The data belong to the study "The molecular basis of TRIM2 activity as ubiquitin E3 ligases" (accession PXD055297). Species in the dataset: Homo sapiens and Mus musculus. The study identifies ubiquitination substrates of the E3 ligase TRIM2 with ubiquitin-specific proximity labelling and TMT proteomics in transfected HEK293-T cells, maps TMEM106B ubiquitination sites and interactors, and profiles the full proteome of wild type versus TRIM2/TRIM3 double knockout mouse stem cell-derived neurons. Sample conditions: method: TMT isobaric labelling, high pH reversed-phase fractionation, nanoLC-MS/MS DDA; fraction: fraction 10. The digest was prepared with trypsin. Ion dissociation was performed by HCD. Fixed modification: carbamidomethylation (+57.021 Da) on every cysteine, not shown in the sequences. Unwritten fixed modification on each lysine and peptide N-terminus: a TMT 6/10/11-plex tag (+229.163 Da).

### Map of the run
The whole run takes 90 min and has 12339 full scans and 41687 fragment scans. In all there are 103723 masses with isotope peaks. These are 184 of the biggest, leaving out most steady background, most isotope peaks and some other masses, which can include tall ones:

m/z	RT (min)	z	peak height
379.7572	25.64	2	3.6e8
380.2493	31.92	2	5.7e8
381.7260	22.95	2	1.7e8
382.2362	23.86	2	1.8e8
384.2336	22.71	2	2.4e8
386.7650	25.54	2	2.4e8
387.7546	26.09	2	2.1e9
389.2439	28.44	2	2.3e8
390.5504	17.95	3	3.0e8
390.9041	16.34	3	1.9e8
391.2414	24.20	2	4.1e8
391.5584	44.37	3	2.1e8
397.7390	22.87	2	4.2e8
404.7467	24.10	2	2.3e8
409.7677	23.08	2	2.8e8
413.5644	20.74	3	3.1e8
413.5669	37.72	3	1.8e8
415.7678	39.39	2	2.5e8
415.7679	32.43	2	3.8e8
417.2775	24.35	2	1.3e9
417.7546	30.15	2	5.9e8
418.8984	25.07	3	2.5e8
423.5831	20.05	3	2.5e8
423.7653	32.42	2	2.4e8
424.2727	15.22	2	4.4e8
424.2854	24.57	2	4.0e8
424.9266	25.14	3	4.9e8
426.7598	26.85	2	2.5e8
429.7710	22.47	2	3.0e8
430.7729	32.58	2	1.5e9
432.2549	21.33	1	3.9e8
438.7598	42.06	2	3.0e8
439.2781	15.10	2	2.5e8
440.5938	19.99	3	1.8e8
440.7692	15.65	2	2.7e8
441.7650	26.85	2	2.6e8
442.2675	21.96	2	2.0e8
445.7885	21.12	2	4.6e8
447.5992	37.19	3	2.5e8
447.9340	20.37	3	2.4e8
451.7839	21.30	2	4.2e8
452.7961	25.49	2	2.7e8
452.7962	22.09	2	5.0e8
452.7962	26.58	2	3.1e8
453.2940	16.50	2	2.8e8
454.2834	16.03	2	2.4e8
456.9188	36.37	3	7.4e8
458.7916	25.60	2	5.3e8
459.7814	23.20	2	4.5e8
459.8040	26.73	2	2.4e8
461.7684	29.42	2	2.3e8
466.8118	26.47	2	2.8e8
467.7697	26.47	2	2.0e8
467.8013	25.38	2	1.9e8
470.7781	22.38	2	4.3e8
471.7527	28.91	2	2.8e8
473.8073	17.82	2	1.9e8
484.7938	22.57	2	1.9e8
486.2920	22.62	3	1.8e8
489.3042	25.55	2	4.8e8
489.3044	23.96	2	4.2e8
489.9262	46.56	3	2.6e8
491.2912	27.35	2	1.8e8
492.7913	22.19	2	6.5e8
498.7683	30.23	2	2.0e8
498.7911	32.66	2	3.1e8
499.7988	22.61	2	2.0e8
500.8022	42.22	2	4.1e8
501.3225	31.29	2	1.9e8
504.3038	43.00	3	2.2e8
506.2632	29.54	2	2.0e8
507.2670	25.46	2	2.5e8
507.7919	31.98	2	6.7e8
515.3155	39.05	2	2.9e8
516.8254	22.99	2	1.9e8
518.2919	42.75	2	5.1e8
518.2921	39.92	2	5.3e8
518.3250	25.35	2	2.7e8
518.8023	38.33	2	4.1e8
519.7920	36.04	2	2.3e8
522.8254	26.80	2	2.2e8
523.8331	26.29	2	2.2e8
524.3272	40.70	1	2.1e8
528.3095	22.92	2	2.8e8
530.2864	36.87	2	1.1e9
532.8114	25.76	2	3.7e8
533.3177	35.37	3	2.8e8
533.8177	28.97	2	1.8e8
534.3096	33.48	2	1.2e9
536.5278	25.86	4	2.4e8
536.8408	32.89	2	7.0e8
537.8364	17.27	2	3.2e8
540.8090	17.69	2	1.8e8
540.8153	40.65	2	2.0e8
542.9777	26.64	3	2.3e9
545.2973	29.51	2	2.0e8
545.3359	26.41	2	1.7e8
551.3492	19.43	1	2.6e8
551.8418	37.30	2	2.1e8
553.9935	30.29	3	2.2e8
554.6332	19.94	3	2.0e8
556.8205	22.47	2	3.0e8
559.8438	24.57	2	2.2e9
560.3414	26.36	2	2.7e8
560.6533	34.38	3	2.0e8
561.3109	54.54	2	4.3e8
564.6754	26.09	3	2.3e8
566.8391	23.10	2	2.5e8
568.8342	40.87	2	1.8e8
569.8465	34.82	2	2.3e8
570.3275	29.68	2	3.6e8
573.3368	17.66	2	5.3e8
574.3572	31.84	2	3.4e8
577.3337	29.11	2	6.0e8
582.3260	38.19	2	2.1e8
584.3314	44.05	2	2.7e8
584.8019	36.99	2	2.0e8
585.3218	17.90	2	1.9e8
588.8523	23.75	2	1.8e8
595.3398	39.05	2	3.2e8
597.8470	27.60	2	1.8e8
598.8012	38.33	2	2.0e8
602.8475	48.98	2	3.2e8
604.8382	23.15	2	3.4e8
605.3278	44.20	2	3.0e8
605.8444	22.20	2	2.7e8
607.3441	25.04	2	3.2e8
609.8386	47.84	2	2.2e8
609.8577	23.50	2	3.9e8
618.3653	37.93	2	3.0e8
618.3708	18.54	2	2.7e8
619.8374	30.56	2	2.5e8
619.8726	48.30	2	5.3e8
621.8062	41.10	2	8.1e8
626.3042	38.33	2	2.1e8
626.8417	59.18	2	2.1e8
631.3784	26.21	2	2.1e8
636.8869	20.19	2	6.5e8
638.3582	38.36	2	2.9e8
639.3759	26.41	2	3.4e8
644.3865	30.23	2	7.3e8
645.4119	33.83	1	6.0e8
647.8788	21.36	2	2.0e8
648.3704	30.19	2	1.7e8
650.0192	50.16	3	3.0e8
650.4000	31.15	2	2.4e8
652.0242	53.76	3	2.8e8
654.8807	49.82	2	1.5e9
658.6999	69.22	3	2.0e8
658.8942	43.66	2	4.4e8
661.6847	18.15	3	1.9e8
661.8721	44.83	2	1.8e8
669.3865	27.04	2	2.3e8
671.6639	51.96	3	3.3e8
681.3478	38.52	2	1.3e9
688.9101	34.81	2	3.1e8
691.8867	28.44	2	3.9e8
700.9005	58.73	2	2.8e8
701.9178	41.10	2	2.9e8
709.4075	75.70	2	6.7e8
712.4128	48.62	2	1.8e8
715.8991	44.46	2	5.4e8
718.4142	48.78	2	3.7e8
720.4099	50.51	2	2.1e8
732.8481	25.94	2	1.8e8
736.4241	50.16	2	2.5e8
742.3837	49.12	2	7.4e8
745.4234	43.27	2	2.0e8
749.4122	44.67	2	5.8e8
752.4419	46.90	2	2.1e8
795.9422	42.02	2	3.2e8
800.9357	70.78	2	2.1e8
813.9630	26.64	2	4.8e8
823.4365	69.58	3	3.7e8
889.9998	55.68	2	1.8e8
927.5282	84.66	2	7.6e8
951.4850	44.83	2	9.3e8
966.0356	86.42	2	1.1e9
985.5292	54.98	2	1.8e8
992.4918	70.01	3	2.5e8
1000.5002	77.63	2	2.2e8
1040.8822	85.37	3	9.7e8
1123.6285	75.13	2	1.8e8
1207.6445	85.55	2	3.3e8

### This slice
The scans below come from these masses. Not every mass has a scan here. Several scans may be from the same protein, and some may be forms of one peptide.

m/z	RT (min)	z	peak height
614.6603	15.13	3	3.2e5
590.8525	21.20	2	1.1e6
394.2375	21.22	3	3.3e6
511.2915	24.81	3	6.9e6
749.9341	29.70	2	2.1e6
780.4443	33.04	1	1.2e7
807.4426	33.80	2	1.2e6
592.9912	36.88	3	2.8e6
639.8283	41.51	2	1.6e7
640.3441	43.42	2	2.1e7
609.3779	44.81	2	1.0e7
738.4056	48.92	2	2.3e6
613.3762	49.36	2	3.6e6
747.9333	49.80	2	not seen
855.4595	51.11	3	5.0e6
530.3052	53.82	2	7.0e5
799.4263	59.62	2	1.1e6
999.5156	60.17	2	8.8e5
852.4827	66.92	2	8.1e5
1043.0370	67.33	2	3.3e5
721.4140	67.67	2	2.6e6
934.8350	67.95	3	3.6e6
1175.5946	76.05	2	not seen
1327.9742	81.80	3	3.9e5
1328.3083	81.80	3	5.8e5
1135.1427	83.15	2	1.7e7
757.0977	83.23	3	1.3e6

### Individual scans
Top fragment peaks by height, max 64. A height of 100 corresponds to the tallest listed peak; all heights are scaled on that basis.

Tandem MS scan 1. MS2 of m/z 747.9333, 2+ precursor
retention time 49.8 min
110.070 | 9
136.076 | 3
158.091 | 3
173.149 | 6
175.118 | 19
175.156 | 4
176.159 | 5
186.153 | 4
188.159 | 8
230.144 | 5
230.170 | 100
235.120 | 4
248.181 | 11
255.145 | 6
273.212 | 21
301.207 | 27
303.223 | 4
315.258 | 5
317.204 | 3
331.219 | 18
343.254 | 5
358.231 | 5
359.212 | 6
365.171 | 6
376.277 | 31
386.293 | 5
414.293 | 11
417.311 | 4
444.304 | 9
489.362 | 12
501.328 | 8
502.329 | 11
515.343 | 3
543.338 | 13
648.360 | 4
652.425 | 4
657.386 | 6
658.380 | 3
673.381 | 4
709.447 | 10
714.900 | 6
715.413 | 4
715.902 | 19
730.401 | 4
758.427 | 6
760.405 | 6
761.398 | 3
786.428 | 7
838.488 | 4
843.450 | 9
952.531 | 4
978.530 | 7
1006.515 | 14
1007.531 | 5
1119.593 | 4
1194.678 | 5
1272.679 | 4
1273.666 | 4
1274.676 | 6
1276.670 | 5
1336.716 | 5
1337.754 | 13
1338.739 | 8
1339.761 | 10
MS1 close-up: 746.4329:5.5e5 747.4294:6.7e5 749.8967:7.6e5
Proposed peptide: ALENEGYIK
Probability: 99%
Source protein: Serine/threonine-protein phosphatase 4 regulatory subunit 3A (Ppp4r3a, Q6P2K6) (or a close relative)
Identified fragments: 230.17 [cleaved tag], 376.28 [y1], 301.21 [b1], 273.21 [a1], 1006.52 [b7], 543.34 [b3], 489.36 [y2], 414.29 [b2], 709.45 [y4], 843.45 [b6], 786.43 [b5], 657.39 [b4], 758.43 [a5], 386.29 [a2], 1194.68 [y8], 652.43 [y3], 1119.59 [b8], 952.53 [y6], 838.49 [y5], 136.08 [imm Y], 515.34 [a3]

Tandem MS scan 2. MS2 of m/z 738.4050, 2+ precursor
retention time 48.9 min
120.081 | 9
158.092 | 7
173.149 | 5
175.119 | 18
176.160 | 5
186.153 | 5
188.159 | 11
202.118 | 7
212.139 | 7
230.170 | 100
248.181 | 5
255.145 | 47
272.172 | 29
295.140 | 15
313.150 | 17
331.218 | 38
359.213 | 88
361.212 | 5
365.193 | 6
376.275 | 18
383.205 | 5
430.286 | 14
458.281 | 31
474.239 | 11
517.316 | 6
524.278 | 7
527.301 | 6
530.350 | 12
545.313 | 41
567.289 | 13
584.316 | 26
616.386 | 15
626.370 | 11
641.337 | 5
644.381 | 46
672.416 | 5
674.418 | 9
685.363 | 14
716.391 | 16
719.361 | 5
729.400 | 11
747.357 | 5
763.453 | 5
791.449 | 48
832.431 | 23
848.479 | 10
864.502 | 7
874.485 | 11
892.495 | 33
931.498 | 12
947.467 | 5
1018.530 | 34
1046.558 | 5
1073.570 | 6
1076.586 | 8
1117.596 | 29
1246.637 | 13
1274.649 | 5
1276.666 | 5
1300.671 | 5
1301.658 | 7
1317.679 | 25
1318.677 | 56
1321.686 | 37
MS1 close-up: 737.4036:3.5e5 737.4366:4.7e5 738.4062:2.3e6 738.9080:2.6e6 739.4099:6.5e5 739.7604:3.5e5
Proposed peptide: EVSVFTPSQPR
Probability: 99%
Source protein: Membrane-associated phosphatidylinositol transfer protein 2 (Pitpnm2, Q6ZPQ6)
Identified fragments: 230.17 [cleaved tag], 359.21 [b1], 791.45 [b5], 255.15 [y2-NH3], 644.38 [b4], 545.31 [b3], 331.22 [a1], 1018.53 [y9], 892.50 [b6], 458.28 [b2], 1117.60 [y10], 272.17 [y2], 584.32 [y5], 832.43 [y7], 175.12 [y1], 313.15 [int PSQ], 616.39 [a4], 295.14 [int PSQ-H2O], 430.29 [a2], 685.36 [y6], 567.29 [y5-NH3], 931.50 [y8], 729.40 [prec-H2O(2+)], 874.49 [b6-H2O], 626.37 [b4-H2O], 120.08 [imm F], 1076.59 [b8], 158.09 [y1-NH3], 864.50 [a6], 527.30 [b3-H2O], 517.32 [a3], 763.45 [a5], 383.21 [y3-NH3]

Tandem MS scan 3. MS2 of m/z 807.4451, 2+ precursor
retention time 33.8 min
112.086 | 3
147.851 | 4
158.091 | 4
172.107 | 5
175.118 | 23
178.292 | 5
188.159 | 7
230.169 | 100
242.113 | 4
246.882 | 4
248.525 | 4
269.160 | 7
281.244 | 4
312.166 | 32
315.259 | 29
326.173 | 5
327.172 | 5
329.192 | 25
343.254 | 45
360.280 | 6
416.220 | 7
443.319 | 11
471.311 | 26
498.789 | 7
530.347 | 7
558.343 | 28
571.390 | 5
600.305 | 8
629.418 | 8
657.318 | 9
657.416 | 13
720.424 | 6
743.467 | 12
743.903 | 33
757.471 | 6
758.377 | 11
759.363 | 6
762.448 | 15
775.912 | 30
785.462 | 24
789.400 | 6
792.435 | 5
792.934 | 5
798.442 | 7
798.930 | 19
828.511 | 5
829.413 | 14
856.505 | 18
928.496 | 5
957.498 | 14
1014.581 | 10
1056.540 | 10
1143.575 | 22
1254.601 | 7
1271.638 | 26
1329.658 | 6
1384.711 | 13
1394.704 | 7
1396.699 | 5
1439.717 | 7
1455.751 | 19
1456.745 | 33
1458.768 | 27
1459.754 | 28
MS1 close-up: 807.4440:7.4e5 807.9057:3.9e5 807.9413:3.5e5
Proposed peptide: LQSVQATGPSSPGR
Probability: 99%
Source protein: Colorectal mutant cancer protein (MCC, P23508, Homo sapiens)
Identified fragments: 230.17 [cleaved tag], 343.25 [b1], 312.17 [y3-NH3], 315.26 [a1], 558.34 [b3], 1271.64 [y13], 471.31 [b2], 329.19 [y3], 785.46 [b5], 175.12 [y1], 1143.58 [y12], 798.93 [prec-NH3(2+)], 856.51 [b6], 829.41 [y9], 657.42 [b4], 758.38 [y8], 443.32 [a2], 1014.58 [b8], 1056.54 [y11], 629.42 [a4], 600.31 [y6], 798.44 [prec-H2O(2+)], 530.35 [a3], 1254.60 [y13-NH3], 416.22 [y4], 757.47 [a5], 828.51 [a6], 158.09 [y1-NH3], 242.11 [int GPS], 112.09 [imm R-NH3]

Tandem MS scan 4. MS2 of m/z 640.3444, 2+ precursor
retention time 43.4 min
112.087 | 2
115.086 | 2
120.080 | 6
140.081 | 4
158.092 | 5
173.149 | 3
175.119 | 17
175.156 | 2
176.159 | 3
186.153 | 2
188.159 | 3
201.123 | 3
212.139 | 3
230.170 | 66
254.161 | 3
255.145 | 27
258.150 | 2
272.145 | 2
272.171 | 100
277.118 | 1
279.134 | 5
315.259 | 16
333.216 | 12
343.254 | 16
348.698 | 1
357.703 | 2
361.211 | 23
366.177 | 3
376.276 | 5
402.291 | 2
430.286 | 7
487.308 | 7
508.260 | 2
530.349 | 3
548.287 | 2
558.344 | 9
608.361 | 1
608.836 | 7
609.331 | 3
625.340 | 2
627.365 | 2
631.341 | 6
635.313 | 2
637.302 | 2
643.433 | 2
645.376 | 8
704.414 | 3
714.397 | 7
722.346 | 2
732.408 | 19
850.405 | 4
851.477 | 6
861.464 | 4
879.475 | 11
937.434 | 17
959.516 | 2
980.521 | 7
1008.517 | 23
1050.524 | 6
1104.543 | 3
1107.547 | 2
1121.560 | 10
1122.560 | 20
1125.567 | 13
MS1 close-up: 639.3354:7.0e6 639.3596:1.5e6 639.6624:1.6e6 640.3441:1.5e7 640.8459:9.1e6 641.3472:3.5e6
Proposed peptide: ISGASSFEPR
Probability: 99%
Source protein: ATP-dependent RNA helicase DDX50 (Ddx50, Q99MJ9)
Identified fragments: 272.17 [y2], 230.17 [cleaved tag], 255.15 [y2-NH3], 1008.52 [b8], 732.41 [b6], 175.12 [y1], 937.43 [y9], 315.26 [a1], 343.25 [b1], 879.48 [b7], 558.34 [b4], 645.38 [b5], 980.52 [a8], 430.29 [b2], 714.40 [b6-H2O], 487.31 [b3], 851.48 [a7], 120.08 [imm F], 631.34 [prec-H2O(2+)], 158.09 [y1-NH3], 850.41 [y8], 861.46 [b7-H2O], 704.41 [a6], 530.35 [a4], 254.16 [y2-H2O], 627.37 [b5-H2O], 722.35 [y6], 635.31 [y5], 112.09 [imm R-NH3], 548.29 [y4], 402.29 [a2], 277.12 [int FE]

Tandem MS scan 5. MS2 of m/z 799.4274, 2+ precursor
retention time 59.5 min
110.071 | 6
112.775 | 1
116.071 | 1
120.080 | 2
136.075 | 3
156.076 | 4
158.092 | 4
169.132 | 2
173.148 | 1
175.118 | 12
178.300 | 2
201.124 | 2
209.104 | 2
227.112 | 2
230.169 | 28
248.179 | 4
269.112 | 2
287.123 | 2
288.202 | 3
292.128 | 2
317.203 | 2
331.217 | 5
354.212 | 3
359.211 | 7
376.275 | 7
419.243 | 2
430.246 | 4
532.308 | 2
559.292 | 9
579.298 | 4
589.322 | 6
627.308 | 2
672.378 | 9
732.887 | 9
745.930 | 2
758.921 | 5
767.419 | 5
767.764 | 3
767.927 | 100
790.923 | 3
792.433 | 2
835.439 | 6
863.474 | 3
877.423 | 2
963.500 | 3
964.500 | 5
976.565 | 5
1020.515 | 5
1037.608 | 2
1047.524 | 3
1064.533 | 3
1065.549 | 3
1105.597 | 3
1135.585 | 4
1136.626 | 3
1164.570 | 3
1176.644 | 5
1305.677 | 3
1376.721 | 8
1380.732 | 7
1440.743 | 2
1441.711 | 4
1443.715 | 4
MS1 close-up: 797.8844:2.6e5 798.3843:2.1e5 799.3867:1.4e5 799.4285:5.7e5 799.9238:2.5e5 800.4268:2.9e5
Proposed peptide: EAEIYQTVM[+15.9949]LR
Probability: 99%
Source protein: TGF-beta receptor type-1 (Tgfbr1, Q64729) (or a close relative)
Identified fragments: 230.17 [cleaved tag], 175.12 [y1], 559.29 [b3], 672.38 [b4], 359.21 [b1], 835.44 [b5], 331.22 [a1], 430.25 [b2], 158.09 [y1-NH3], 136.08 [imm Y], 963.50 [b6], 1064.53 [b7], 1047.52 [b7-NH3], 790.92 [prec-NH3(2+)], 288.20 [y2]

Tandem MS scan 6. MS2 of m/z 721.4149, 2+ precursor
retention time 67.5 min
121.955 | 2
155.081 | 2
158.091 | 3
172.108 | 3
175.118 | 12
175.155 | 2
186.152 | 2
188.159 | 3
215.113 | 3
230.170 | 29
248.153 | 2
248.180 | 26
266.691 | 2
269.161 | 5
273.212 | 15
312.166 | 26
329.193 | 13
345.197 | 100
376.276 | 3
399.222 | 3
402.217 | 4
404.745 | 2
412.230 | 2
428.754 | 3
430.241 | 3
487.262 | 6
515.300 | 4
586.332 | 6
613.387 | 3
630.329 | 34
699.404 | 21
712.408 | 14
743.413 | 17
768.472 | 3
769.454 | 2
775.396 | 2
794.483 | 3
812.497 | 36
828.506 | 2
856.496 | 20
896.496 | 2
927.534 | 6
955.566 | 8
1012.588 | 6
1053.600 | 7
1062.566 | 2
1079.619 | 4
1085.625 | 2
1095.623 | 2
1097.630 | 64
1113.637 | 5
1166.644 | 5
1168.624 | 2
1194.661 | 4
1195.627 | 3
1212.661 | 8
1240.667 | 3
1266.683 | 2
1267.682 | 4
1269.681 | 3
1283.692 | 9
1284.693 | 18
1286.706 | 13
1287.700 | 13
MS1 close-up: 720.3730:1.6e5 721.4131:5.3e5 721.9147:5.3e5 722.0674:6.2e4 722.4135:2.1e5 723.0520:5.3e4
Proposed peptide: N[+0.9840]GIDILVGTPGR
Probability: 99%
Source protein: ATP-dependent RNA helicase DDX50 (Ddx50, Q99MJ9) (or a close relative)
Identified fragments: 345.20 [b1], 1097.63 [y11], 812.50 [y8], 630.33 [b4], 230.17 [cleaved tag], 312.17 [y3-NH3], 856.50 [b6], 743.41 [b5], 712.41 [prec-H2O(2+)], 329.19 [y3], 175.12 [y1], 955.57 [b7], 1012.59 [b8], 487.26 [y5], 927.53 [y9], 586.33 [y6], 1113.64 [b9], 1079.62 [y11-H2O], 402.22 [b2], 515.30 [b3], 399.22 [int GIDI], 430.24 [y4], 215.11 [y2-NH3], 158.09 [y1-NH3], 794.48 [y8-H2O], 828.51 [a6], 412.23 [y4-H2O], 1095.62 [b9-H2O], 155.08 [int PG]

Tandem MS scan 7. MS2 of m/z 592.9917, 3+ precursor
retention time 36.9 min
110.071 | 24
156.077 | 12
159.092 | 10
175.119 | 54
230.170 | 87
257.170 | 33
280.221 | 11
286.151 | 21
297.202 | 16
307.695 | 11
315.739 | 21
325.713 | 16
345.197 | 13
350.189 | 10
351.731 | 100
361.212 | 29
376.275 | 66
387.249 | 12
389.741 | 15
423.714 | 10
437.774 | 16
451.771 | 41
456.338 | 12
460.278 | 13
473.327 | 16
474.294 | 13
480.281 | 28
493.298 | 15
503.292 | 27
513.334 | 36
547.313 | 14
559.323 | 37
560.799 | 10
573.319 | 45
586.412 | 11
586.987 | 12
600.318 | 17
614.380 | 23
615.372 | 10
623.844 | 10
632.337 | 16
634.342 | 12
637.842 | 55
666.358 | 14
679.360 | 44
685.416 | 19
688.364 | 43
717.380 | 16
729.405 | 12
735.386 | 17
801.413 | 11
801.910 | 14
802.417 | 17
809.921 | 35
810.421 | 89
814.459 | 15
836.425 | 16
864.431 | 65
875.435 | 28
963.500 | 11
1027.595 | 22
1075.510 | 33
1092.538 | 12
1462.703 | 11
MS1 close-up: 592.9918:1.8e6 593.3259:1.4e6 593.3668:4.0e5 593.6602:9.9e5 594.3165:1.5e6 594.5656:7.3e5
Proposed peptide: KDAEGWETVQR
Probability: 99%
Source protein: S phase cyclin A-associated protein in the endoplasmic reticulum (SCAPER, Q9BY12, Homo sapiens)
Identified fragments: 351.73 [b2(2+)], 230.17 [cleaved tag], 637.84 [b7(2+)], 175.12 [y1], 573.32 [b6(2+)], 679.36 [b8-H2O(2+)], 688.36 [b8(2+)], 451.77 [b4(2+)], 1075.51 [y9], 480.28 [b5(2+)], 875.44 [y7], 503.29 [y4], 286.15 [y2-NH3], 632.34 [y5], 586.99 [prec-H2O(3+)], 387.25 [b3(2+)], 159.09 [imm W]

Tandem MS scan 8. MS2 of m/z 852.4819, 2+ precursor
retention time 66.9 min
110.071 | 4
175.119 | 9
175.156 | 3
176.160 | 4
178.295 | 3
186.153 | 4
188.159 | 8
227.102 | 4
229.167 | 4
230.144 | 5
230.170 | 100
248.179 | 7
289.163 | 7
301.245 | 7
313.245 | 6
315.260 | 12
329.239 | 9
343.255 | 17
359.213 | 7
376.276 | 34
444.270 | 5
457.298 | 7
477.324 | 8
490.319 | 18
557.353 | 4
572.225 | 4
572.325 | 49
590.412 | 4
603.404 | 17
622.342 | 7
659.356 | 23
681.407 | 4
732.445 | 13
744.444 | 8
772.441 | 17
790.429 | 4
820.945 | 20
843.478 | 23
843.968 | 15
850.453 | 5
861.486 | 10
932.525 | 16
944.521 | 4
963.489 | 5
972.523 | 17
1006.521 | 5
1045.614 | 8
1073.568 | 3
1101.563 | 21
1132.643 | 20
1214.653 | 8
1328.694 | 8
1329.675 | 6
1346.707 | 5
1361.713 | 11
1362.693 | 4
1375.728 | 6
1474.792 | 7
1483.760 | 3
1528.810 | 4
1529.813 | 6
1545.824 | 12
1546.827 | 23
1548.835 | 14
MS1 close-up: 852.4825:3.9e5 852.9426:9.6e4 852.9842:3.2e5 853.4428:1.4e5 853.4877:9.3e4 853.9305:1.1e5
Proposed peptide: LNDSIAEELNK
Probability: 99%
Source protein: DNA-directed RNA polymerase III subunit RPC8 (Polr3h, Q9D2C6)
Identified fragments: 230.17 [cleaved tag], 572.33 [b3], 376.28 [y1], 659.36 [b4], 843.48 [b6], 1101.56 [b8], 1132.64 [y8], 490.32 [y2], 972.52 [b7], 343.26 [b1], 603.40 [y3], 772.44 [b5], 932.53 [y6], 843.97 [prec-NH3(2+)], 732.45 [y4], 315.26 [a1], 1361.71 [y10], 861.49 [y5], 1214.65 [b9], 1045.61 [y7], 1328.69 [b10], 744.44 [a5], 457.30 [b2], 944.52 [a7], 1073.57 [a8]

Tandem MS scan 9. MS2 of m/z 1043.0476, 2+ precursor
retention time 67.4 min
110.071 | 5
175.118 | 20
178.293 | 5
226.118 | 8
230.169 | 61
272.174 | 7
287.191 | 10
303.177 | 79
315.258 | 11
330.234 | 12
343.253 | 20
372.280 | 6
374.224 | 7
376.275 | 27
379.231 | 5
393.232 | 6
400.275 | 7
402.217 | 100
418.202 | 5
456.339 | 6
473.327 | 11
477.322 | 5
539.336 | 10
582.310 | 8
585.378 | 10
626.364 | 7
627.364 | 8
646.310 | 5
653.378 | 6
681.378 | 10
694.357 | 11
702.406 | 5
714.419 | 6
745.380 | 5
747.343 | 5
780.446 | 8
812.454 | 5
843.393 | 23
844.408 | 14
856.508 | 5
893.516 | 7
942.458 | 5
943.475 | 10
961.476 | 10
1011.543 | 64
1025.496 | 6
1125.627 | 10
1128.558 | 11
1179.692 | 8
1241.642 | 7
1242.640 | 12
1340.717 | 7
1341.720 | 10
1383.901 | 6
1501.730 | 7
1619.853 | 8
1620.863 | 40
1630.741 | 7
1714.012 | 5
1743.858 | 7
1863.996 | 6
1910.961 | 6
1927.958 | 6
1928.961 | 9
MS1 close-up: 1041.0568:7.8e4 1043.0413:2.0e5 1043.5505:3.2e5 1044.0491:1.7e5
Proposed peptide: GDPM[+15.9949]VVLSVVPGAAEDQR
Probability: 99%
Source protein: Thioredoxin domain-containing protein 15 (Txndc15, Q6P6J9)
Identified fragments: 402.22 [b2], 303.18 [y2], 230.17 [cleaved tag], 843.39 [y8], 175.12 [y1], 1128.56 [y11], 1341.72 [y13+i], 287.19 [b1], 1125.63 [b9-H2O], 681.38 [b5-CH4SO], 226.12 [int PGA], 780.45 [b6-CH4SO], 582.31 [b4-CH4SO], 1241.64 [y12], 374.22 [a2], 1340.72 [y13], 1910.96 [b17], 745.38 [b5], 418.20 [y3], 942.46 [y9], 646.31 [b4]

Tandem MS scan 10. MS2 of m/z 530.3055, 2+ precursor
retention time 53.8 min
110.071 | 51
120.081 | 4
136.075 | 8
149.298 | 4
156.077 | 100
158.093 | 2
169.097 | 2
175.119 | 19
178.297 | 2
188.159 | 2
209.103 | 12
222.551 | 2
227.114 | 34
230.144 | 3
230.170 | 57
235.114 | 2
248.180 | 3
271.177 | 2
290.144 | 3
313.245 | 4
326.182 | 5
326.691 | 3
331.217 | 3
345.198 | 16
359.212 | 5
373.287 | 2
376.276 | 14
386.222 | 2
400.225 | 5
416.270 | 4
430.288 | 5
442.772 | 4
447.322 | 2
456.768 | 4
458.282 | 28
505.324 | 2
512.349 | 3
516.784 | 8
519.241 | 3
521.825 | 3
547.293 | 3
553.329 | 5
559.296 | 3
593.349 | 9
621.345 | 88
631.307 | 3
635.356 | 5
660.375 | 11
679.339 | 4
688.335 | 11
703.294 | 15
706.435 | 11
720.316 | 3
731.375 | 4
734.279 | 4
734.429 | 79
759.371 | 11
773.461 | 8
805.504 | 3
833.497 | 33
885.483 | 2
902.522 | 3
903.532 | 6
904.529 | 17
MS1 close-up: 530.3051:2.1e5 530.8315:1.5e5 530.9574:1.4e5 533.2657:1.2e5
Proposed peptide: DLYIVAH
Probability: 98%
Source protein: Dedicator of cytokinesis protein 3 (DOCK3, Q8IZD9, Homo sapiens)
Identified fragments: 156.08 [y1], 621.35 [b3], 734.43 [b4], 230.17 [cleaved tag], 110.07 [imm H], 227.11 [y2], 833.50 [b5], 458.28 [b2], 904.53 [b6], 345.20 [b1], 209.10 [y2-H2O], 706.44 [a4], 593.35 [a3], 136.08 [imm Y], 326.18 [y3], 430.29 [a2], 805.50 [a5]

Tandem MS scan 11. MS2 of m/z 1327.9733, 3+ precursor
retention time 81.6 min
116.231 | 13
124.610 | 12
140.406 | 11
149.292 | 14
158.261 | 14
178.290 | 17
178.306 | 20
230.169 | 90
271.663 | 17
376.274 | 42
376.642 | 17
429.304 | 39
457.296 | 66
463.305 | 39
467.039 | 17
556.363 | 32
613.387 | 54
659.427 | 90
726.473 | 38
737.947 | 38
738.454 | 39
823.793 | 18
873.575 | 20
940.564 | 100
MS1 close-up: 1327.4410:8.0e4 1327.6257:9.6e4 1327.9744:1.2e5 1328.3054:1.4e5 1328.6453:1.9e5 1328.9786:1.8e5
Proposed peptide: GGLVGLVDYPDDDEDDDEDEDKEDTLPVSK
Probability: 90%
Source protein: Serine/threonine-protein phosphatase 4 regulatory subunit 3A (Ppp4r3a, Q6P2K6)
Identified fragments: 940.56 [b8], 230.17 [cleaved tag], 659.43 [y4], 457.30 [b3], 613.39 [b5], 376.27 [y1], 429.30 [a3], 463.31 [y2], 738.45 [y9(2+)+i], 726.47 [b6], 737.95 [y9(2+)], 556.36 [b4]

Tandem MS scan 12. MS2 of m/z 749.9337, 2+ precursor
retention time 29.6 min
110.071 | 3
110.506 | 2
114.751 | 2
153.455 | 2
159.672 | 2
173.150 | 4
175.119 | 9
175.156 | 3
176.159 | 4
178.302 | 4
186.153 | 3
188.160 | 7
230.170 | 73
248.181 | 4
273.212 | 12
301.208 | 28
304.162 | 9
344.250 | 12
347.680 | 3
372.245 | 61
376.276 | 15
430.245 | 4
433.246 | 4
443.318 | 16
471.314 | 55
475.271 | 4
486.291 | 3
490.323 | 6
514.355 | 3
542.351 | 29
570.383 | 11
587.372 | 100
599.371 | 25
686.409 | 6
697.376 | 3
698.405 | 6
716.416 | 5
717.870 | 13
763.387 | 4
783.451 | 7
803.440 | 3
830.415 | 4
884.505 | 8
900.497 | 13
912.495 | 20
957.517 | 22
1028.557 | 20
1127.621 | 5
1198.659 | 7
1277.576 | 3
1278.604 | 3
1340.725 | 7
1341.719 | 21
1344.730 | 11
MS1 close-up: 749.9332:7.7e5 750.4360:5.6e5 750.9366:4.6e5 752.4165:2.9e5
Proposed peptide: AAVAGPSEPGGK
Probability: 99%
Source protein: G patch domain-containing protein 8 (Gpatch8, A2A6A1)
Identified fragments: 587.37 [y4], 230.17 [cleaved tag], 372.25 [b2], 471.31 [b3], 542.35 [b4], 301.21 [b1], 599.37 [b5], 957.52 [y8], 1028.56 [y9], 912.50 [b8], 443.32 [a3], 376.28 [y1], 900.50 [y7], 344.25 [a2], 273.21 [a1], 884.51 [a8], 783.45 [b7], 1198.66 [y11], 698.41 [y5-H2O], 490.32 [y3], 1127.62 [y10], 716.42 [y5], 803.44 [y6], 514.36 [a4]

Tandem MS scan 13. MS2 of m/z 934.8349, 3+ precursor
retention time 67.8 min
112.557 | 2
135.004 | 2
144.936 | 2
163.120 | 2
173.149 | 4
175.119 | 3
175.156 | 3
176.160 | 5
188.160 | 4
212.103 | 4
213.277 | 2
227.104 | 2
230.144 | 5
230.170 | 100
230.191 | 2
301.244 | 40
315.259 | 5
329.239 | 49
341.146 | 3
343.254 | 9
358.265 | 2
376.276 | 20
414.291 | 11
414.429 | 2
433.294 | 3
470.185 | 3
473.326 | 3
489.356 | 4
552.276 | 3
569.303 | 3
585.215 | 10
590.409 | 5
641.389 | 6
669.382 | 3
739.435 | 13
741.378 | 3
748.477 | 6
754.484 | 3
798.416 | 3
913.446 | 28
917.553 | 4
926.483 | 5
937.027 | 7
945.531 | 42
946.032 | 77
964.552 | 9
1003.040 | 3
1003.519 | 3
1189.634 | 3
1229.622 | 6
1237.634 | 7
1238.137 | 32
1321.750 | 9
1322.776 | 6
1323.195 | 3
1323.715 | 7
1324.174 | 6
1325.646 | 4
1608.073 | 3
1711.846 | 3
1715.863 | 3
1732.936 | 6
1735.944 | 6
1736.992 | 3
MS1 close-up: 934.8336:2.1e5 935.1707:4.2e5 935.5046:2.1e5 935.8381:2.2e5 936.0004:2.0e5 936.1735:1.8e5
Proposed peptide: VPNEEDPSLDRPFISEGTTLK
Probability: 99%
Source protein: TGF-beta receptor type-1 (Tgfbr1, Q64729)
Identified fragments: 230.17 [cleaved tag], 946.03 [y15(2+)+i], 329.24 [b1], 945.53 [y15(2+)], 301.24 [a1], 913.45 [b6], 376.28 [y1], 739.44 [y11(2+)], 585.22 [int PNEED], 1321.75 [y10], 964.55 [y7], 1237.63 [y20(2+)], 937.03 [y15-NH3(2+)], 748.48 [y5], 590.41 [y3], 1325.65 [b10], 489.36 [y2], 669.38 [b4], 569.30 [int PSLDR], 798.42 [b5], 341.15 [int PNE], 470.19 [int PNEE], 741.38 [b11(2+)], 1003.04 [y16(2+)], 358.27 [y1-H2O]

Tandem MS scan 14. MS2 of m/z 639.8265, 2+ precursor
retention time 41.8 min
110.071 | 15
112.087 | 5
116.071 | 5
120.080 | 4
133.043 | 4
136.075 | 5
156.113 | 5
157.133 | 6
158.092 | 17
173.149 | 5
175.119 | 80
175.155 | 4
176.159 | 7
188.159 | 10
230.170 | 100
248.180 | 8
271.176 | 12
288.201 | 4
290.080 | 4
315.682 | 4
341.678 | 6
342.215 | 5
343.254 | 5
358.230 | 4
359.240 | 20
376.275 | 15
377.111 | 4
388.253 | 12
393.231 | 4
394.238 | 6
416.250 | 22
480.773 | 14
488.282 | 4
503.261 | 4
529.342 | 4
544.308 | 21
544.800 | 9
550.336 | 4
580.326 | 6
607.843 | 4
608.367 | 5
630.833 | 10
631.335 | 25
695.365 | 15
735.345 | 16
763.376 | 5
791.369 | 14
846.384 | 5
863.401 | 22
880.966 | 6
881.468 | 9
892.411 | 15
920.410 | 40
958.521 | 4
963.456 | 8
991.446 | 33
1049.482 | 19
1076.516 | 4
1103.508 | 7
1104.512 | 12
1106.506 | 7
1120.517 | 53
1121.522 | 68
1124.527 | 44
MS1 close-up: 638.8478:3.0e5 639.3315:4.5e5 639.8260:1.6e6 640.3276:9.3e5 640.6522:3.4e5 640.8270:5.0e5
Proposed peptide: WQSCEALR
Probability: 99%
Source protein: TGF-beta receptor type-1 (Tgfbr1, Q64729) (or a close relative)
Identified fragments: 230.17 [cleaved tag], 175.12 [y1], 920.41 [b5], 991.45 [b6], 631.34 [b3], 863.40 [y7], 416.25 [b1], 544.31 [b2], 359.24 [y3], 158.09 [y1-NH3], 735.35 [y6], 892.41 [a5], 791.37 [b4], 388.25 [a1], 271.18 [y2-NH3], 963.46 [a6], 846.38 [y7-NH3], 112.09 [imm R-NH3], 342.22 [y3-NH3], 763.38 [a4], 133.04 [imm C(cam)], 377.11 [int SCE], 488.28 [y4], 288.20 [y2]

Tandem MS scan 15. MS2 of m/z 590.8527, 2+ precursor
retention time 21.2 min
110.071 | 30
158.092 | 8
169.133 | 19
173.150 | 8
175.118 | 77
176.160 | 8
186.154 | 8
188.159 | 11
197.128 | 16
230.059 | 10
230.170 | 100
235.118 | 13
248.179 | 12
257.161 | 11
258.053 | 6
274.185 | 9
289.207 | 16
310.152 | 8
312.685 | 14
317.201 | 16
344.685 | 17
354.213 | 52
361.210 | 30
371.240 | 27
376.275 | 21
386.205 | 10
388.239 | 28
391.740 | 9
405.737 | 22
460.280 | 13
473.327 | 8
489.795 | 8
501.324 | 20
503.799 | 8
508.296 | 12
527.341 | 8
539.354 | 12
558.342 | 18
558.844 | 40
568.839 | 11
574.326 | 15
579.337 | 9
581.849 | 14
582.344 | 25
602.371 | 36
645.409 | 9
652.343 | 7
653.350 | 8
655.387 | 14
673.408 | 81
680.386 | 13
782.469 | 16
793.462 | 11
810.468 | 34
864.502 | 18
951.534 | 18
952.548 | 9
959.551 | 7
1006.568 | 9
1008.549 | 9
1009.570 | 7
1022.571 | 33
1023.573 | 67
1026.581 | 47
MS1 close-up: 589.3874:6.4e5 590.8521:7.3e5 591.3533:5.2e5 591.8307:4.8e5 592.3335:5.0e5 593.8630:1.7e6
Proposed peptide: SALTAHPVR
Probability: 99%
Source protein: Chondroitin sulfate synthase 2 (Chpf, Q6IQX7)
Identified fragments: 230.17 [cleaved tag], 673.41 [b5], 175.12 [y1], 354.21 [y3-NH3], 602.37 [b4], 810.47 [b6], 110.07 [imm H], 388.24 [b2], 371.24 [y3], 582.34 [prec-NH3(2+)], 405.74 [b6(2+)], 501.32 [b3], 169.13 [int PV-CO], 864.50 [y8], 197.13 [int PV], 782.47 [a6], 289.21 [a1], 317.20 [b1], 655.39 [b5-H2O], 581.85 [prec-H2O(2+)], 680.39 [y6], 235.12 [int HP], 508.30 [y4], 793.46 [y7], 257.16 [y2-NH3], 645.41 [a5], 579.34 [y5], 274.19 [y2], 473.33 [a3], 158.09 [y1-NH3], 503.80 [b8(2+)], 310.15 [int TAH]

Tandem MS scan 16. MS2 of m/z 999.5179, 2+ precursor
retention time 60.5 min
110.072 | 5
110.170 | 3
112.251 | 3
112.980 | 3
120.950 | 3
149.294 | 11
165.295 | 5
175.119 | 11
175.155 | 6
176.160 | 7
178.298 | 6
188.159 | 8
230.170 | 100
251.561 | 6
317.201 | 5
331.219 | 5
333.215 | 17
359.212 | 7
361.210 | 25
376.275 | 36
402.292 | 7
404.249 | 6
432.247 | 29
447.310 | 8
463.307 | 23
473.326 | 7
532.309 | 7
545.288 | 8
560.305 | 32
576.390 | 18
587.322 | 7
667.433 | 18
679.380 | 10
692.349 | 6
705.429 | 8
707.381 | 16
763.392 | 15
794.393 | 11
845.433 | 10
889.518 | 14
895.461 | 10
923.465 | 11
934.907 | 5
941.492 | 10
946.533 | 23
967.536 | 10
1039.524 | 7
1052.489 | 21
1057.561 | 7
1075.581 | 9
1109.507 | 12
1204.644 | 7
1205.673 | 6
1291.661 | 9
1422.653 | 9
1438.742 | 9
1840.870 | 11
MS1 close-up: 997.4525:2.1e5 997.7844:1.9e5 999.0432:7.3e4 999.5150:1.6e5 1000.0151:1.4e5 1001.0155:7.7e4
Proposed peptide: MAQFSEEGPSELSK
Probability: 99%
Source protein: Membrane-associated phosphatidylinositol transfer protein 2 (Pitpnm2, Q6ZPQ6)
Identified fragments: 230.17 [cleaved tag], 376.28 [y1], 560.31 [b3], 432.25 [b2], 361.21 [b1], 463.31 [y2], 946.53 [y7], 1052.49 [b7], 576.39 [y3], 333.22 [a1], 707.38 [b4], 889.52 [y6], 1109.51 [b8], 794.39 [b5], 923.47 [b6], 679.38 [a4], 1438.74 [y11], 1422.65 [b11], 1291.66 [y10], 1075.58 [y8], 705.43 [y4], 1204.64 [y9], 532.31 [a3], 1057.56 [y8-H2O], 404.25 [a2]

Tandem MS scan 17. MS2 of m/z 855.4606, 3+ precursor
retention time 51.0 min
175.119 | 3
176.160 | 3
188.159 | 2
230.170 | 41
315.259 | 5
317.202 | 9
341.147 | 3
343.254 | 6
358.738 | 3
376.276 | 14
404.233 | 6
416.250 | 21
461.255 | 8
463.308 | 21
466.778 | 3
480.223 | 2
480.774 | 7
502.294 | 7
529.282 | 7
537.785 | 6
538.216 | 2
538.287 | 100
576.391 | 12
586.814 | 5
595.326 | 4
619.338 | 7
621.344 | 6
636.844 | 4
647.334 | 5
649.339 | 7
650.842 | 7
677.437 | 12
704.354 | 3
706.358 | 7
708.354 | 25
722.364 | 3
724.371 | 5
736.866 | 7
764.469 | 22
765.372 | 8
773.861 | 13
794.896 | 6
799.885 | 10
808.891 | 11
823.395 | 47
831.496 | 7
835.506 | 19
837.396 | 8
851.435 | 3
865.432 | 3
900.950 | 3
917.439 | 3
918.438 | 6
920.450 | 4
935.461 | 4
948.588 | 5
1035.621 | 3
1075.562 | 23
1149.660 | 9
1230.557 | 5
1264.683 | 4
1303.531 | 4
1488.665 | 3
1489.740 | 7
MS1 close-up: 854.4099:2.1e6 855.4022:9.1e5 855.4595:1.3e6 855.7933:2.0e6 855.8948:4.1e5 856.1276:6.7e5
Proposed peptide: KEDEDPQDGGSLASTLSK
Probability: 99%
Source protein: G patch domain-containing protein 8 (Gpatch8, A2A6A1)
Identified fragments: 538.29 [b5(2+)], 230.17 [cleaved tag], 708.35 [b8(2+)], 1075.56 [b5], 764.47 [y5], 416.25 [b3(2+)], 463.31 [y2], 835.51 [y6], 376.28 [y1], 576.39 [y3], 677.44 [y4], 808.89 [b11(2+)], 799.89 [b11-H2O(2+)], 1149.66 [y10], 765.37 [b10(2+)], 480.77 [b4(2+)], 831.50 [b3], 529.28 [b5-H2O(2+)], 736.87 [b9(2+)], 650.84 [b7(2+)], 948.59 [y7], 586.81 [b6(2+)], 1264.68 [y11], 935.46 [b14-H2O(2+)], 341.15 [int DPQ], 865.43 [b12(2+)], 900.95 [b13(2+)], 1035.62 [y8], 358.74 [b2(2+)]

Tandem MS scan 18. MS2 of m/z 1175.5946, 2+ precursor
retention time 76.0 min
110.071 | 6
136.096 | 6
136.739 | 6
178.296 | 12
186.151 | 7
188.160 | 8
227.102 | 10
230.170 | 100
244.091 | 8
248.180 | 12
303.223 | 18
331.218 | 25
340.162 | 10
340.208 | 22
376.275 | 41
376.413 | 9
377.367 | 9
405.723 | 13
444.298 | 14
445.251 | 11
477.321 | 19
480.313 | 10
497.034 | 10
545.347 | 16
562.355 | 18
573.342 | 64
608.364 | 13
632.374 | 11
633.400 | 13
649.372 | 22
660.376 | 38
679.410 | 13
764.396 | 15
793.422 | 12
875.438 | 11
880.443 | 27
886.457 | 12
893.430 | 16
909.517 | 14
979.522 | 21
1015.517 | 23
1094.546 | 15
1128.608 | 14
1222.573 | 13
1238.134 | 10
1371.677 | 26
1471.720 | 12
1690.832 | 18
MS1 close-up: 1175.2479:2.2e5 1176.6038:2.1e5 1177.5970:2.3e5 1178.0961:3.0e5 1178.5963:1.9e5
Proposed peptide: TLESPEEIQDVSCAWK
Probability: 90%
Source protein: ATP-dependent RNA helicase DDX50 (Ddx50, Q99MJ9)
Identified fragments: 230.17 [cleaved tag], 573.34 [b3], 376.28 [y1], 660.38 [b4], 880.44 [y5], 1371.68 [b10], 331.22 [b1], 1015.52 [b7], 979.52 [y6], 1690.83 [y12], 303.22 [a1], 562.36 [y2], 545.35 [a3], 1094.55 [y7], 1128.61 [b8], 444.30 [b2], 633.40 [y3], 886.46 [b6], 793.42 [y4], 227.10 [int PE], 244.09 [int QD]

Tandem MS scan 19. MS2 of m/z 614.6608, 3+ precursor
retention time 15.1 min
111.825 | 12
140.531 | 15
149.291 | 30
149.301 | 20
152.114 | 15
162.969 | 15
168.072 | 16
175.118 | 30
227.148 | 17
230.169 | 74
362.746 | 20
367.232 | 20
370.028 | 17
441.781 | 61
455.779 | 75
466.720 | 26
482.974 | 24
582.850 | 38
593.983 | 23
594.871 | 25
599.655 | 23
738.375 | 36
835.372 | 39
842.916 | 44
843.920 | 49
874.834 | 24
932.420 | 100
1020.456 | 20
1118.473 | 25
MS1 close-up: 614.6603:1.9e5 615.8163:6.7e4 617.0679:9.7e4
Proposed peptide: HKGEPPTSSCQR
Probability: 90%
Source protein: G patch domain-containing protein 8 (Gpatch8, A2A6A1)
Identified fragments: 932.42 [y8], 455.78 [b4(2+)], 230.17 [cleaved tag], 835.37 [y7], 738.38 [y11(2+)], 175.12 [y1], 466.72 [y8(2+)], 1118.47 [y10], 362.75 [b2(2+)], 367.23 [b1]

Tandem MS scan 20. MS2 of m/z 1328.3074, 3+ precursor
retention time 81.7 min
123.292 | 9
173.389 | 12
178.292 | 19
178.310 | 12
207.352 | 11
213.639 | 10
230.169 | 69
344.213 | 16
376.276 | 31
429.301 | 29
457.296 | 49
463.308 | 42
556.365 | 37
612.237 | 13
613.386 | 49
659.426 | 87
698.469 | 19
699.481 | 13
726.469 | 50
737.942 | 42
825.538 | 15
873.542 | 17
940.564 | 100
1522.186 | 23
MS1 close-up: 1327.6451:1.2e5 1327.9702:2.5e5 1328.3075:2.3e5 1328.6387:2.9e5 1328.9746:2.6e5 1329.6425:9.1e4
Proposed peptide: GGLVGLVDYPDDDEDDDEDEDKEDTLPVSK picked at isotope +1
Probability: 90%
Source protein: Serine/threonine-protein phosphatase 4 regulatory subunit 3A (Ppp4r3a, Q6P2K6)
Identified fragments: 940.56 [b8], 659.43 [y4], 230.17 [cleaved tag], 726.47 [b6], 457.30 [b3], 613.39 [b5], 463.31 [y2], 737.94 [y9(2+)], 556.37 [b4], 376.28 [y1], 429.30 [a3], 344.21 [b2], 825.54 [b7]

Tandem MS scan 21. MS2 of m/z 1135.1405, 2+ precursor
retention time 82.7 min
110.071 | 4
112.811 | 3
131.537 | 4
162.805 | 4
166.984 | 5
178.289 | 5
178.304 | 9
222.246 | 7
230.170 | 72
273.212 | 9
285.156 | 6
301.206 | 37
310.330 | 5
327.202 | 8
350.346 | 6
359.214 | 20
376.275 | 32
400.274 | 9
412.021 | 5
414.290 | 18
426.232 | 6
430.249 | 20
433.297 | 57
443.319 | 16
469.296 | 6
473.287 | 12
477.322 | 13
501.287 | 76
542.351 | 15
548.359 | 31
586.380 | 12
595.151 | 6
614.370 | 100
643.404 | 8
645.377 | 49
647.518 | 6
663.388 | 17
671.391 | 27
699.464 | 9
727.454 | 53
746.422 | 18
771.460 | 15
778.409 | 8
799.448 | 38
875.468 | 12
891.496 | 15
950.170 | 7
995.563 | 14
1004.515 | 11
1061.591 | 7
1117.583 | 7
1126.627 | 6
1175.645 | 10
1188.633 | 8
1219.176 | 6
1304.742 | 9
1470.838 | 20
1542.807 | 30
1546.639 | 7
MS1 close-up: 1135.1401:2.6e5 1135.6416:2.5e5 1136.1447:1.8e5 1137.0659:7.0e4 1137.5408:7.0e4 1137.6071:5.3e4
Proposed peptide: EAALLPSGLALEETPDGK
Probability: 99%
Source protein: MAM domain-containing glycosylphosphatidylinositol anchor protein 1 (Mdga1, Q0PMG2)
Identified fragments: 614.37 [b4], 501.29 [b3], 230.17 [cleaved tag], 433.30 [y2], 727.45 [b5], 645.38 [y4], 376.28 [y1], 1542.81 [y13], 430.25 [b2], 359.21 [b1], 746.42 [y5], 473.29 [a3], 875.47 [y6], 1004.52 [y7], 699.46 [a5], 1188.63 [y9], 1117.58 [y8], 1126.63 [prec-NH3(2+)], 426.23 [int PSGLA]

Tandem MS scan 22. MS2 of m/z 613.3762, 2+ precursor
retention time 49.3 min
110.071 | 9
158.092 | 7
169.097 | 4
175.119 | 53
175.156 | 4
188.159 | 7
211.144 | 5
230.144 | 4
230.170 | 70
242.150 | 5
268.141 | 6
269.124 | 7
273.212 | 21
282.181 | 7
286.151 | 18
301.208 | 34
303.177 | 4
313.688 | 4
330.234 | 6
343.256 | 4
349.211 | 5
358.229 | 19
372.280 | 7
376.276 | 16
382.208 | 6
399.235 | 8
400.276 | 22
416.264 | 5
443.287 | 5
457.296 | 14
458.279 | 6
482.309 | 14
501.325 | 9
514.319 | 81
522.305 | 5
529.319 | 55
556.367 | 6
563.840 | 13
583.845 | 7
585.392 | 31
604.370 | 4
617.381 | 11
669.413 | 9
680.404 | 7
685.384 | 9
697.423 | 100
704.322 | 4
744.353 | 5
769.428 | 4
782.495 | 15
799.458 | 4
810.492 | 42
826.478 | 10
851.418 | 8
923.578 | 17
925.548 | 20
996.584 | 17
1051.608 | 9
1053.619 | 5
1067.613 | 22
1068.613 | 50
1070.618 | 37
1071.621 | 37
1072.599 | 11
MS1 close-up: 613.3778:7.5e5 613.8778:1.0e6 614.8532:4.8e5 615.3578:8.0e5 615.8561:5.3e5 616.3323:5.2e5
Proposed peptide: AVEPALLQR
Probability: 99%
Source protein: Chondroitin sulfate synthase 2 (Chpf, Q6IQX7)
Identified fragments: 230.17 [cleaved tag], 529.32 [b3], 175.12 [y1], 810.49 [b6], 301.21 [b1], 400.28 [b2], 273.21 [a1], 925.55 [y8], 286.15 [y2-NH3], 923.58 [b7], 782.50 [a6], 826.48 [y7], 501.33 [a3], 399.24 [y3-NH3], 282.18 [int PAL], 158.09 [y1-NH3], 680.40 [y6-NH3], 372.28 [a2], 242.15 [int LQ], 416.26 [y3], 604.37 [prec-H2O(2+)], 303.18 [y2], 169.10 [int PA]

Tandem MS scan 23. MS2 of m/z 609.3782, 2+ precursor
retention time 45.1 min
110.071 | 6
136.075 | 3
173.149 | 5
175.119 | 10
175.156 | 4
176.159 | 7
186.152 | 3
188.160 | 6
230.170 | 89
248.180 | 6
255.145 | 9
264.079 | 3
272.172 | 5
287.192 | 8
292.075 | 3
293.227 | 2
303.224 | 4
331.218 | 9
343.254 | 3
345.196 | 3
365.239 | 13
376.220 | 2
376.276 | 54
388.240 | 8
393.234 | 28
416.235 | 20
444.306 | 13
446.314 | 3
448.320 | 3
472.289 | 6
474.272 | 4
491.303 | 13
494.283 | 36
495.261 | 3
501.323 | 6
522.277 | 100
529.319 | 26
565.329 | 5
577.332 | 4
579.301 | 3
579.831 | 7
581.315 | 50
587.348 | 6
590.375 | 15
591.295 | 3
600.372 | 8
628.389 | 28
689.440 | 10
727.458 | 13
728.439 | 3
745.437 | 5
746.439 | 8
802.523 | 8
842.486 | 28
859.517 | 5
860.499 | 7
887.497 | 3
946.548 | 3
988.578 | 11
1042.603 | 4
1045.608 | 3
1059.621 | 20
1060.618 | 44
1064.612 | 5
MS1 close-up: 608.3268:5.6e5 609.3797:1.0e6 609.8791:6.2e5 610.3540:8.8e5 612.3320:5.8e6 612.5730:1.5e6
Proposed peptide: GELVVDK
Probability: 99%
Source protein: Centrin-3 (Cetn3, O35648)
Identified fragments: 230.17 [cleaved tag], 376.28 [y1], 842.49 [b6], 628.39 [b4], 529.32 [b3], 416.24 [b2], 590.38 [y3], 491.30 [y2], 727.46 [b5], 689.44 [y4], 802.52 [y5], 388.24 [a2], 287.19 [b1], 600.37 [prec-H2O(2+)], 501.32 [a3], 474.27 [y2-NH3]

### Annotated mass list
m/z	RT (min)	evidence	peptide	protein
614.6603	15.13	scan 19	HKGEPPTSSCQR	Gpatch8
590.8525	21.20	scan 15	SALTAHPVR	Chpf
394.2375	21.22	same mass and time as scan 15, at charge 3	SALTAHPVR	Chpf
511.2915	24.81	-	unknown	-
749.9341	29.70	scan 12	AAVAGPSEPGGK	Gpatch8
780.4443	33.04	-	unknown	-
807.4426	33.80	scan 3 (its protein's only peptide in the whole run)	LQSVQATGPSSPGR	MCC (rests on one peptide)
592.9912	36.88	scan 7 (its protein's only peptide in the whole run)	KDAEGWETVQR	SCAPER (rests on one peptide)
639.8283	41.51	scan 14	WQSCEALR	Tgfbr1 (or a close relative)
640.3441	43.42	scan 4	ISGASSFEPR	Ddx50
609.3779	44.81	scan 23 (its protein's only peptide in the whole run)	GELVVDK	Cetn3 (rests on one peptide)
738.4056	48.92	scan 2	EVSVFTPSQPR	Pitpnm2
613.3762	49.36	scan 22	AVEPALLQR	Chpf
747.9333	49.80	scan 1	ALENEGYIK	Ppp4r3a (or a close relative)
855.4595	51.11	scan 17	KEDEDPQDGGSLASTLSK	Gpatch8
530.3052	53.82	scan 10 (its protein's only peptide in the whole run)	DLYIVAH	DOCK3 (rests on one peptide)
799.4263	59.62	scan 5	EAEIYQTVM[+15.9949]LR	Tgfbr1 (or a close relative)
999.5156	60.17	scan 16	MAQFSEEGPSELSK	Pitpnm2
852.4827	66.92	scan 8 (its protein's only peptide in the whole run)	LNDSIAEELNK	Polr3h (rests on one peptide)
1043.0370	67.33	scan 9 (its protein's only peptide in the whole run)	GDPM[+15.9949]VVLSVVPGAAEDQR	Txndc15 (rests on one peptide)
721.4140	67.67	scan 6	N[+0.9840]GIDILVGTPGR	Ddx50 (or a close relative)
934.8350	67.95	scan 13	VPNEEDPSLDRPFISEGTTLK	Tgfbr1
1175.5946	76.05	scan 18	TLESPEEIQDVSCAWK	Ddx50
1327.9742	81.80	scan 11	GGLVGLVDYPDDDEDDDEDEDKEDTLPVSK	Ppp4r3a
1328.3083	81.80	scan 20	GGLVGLVDYPDDDEDDDEDEDKEDTLPVSK picked at isotope +1	Ppp4r3a
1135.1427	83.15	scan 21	EAALLPSGLALEETPDGK	Mdga1
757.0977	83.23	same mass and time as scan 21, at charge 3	EAALLPSGLALEETPDGK	Mdga1

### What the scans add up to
- Scans 1, 11 and 20: 2 peptides of Serine/threonine-protein phosphatase 4 regulatory subunit 3A (Ppp4r3a, Q6P2K6). These scans cover residues 163-171 and 785-814 of its 820 residues. 1 of the peptides could also come from a close relative.
- Scans 2 and 16: 2 peptides of Membrane-associated phosphatidylinositol transfer protein 2 (Pitpnm2, Q6ZPQ6). These scans cover residues 257-270 and 962-972 of its 1335 residues.
- Scans 4, 6 and 18: 3 peptides of ATP-dependent RNA helicase DDX50 (Ddx50, Q99MJ9). These scans cover residues 255-266, 566-575 and 588-603 of its 734 residues. 1 of the peptides could also come from a close relative.
- Scans 5, 13 and 14: 3 peptides of TGF-beta receptor type-1 (Tgfbr1, Q64729). These scans cover residues 158-178, 245-255 and 458-465 of its 503 residues. 2 of the peptides could also come from a close relative.
- Scans 12, 17 and 19: 3 peptides of G patch domain-containing protein 8 (Gpatch8, A2A6A1). These scans cover residues 359-376, 468-479 and 781-792 of its 1505 residues.
- Scans 15 and 22: 2 peptides of Chondroitin sulfate synthase 2 (Chpf, Q6IQX7). These scans cover residues 320-328 and 721-729 of its 774 residues.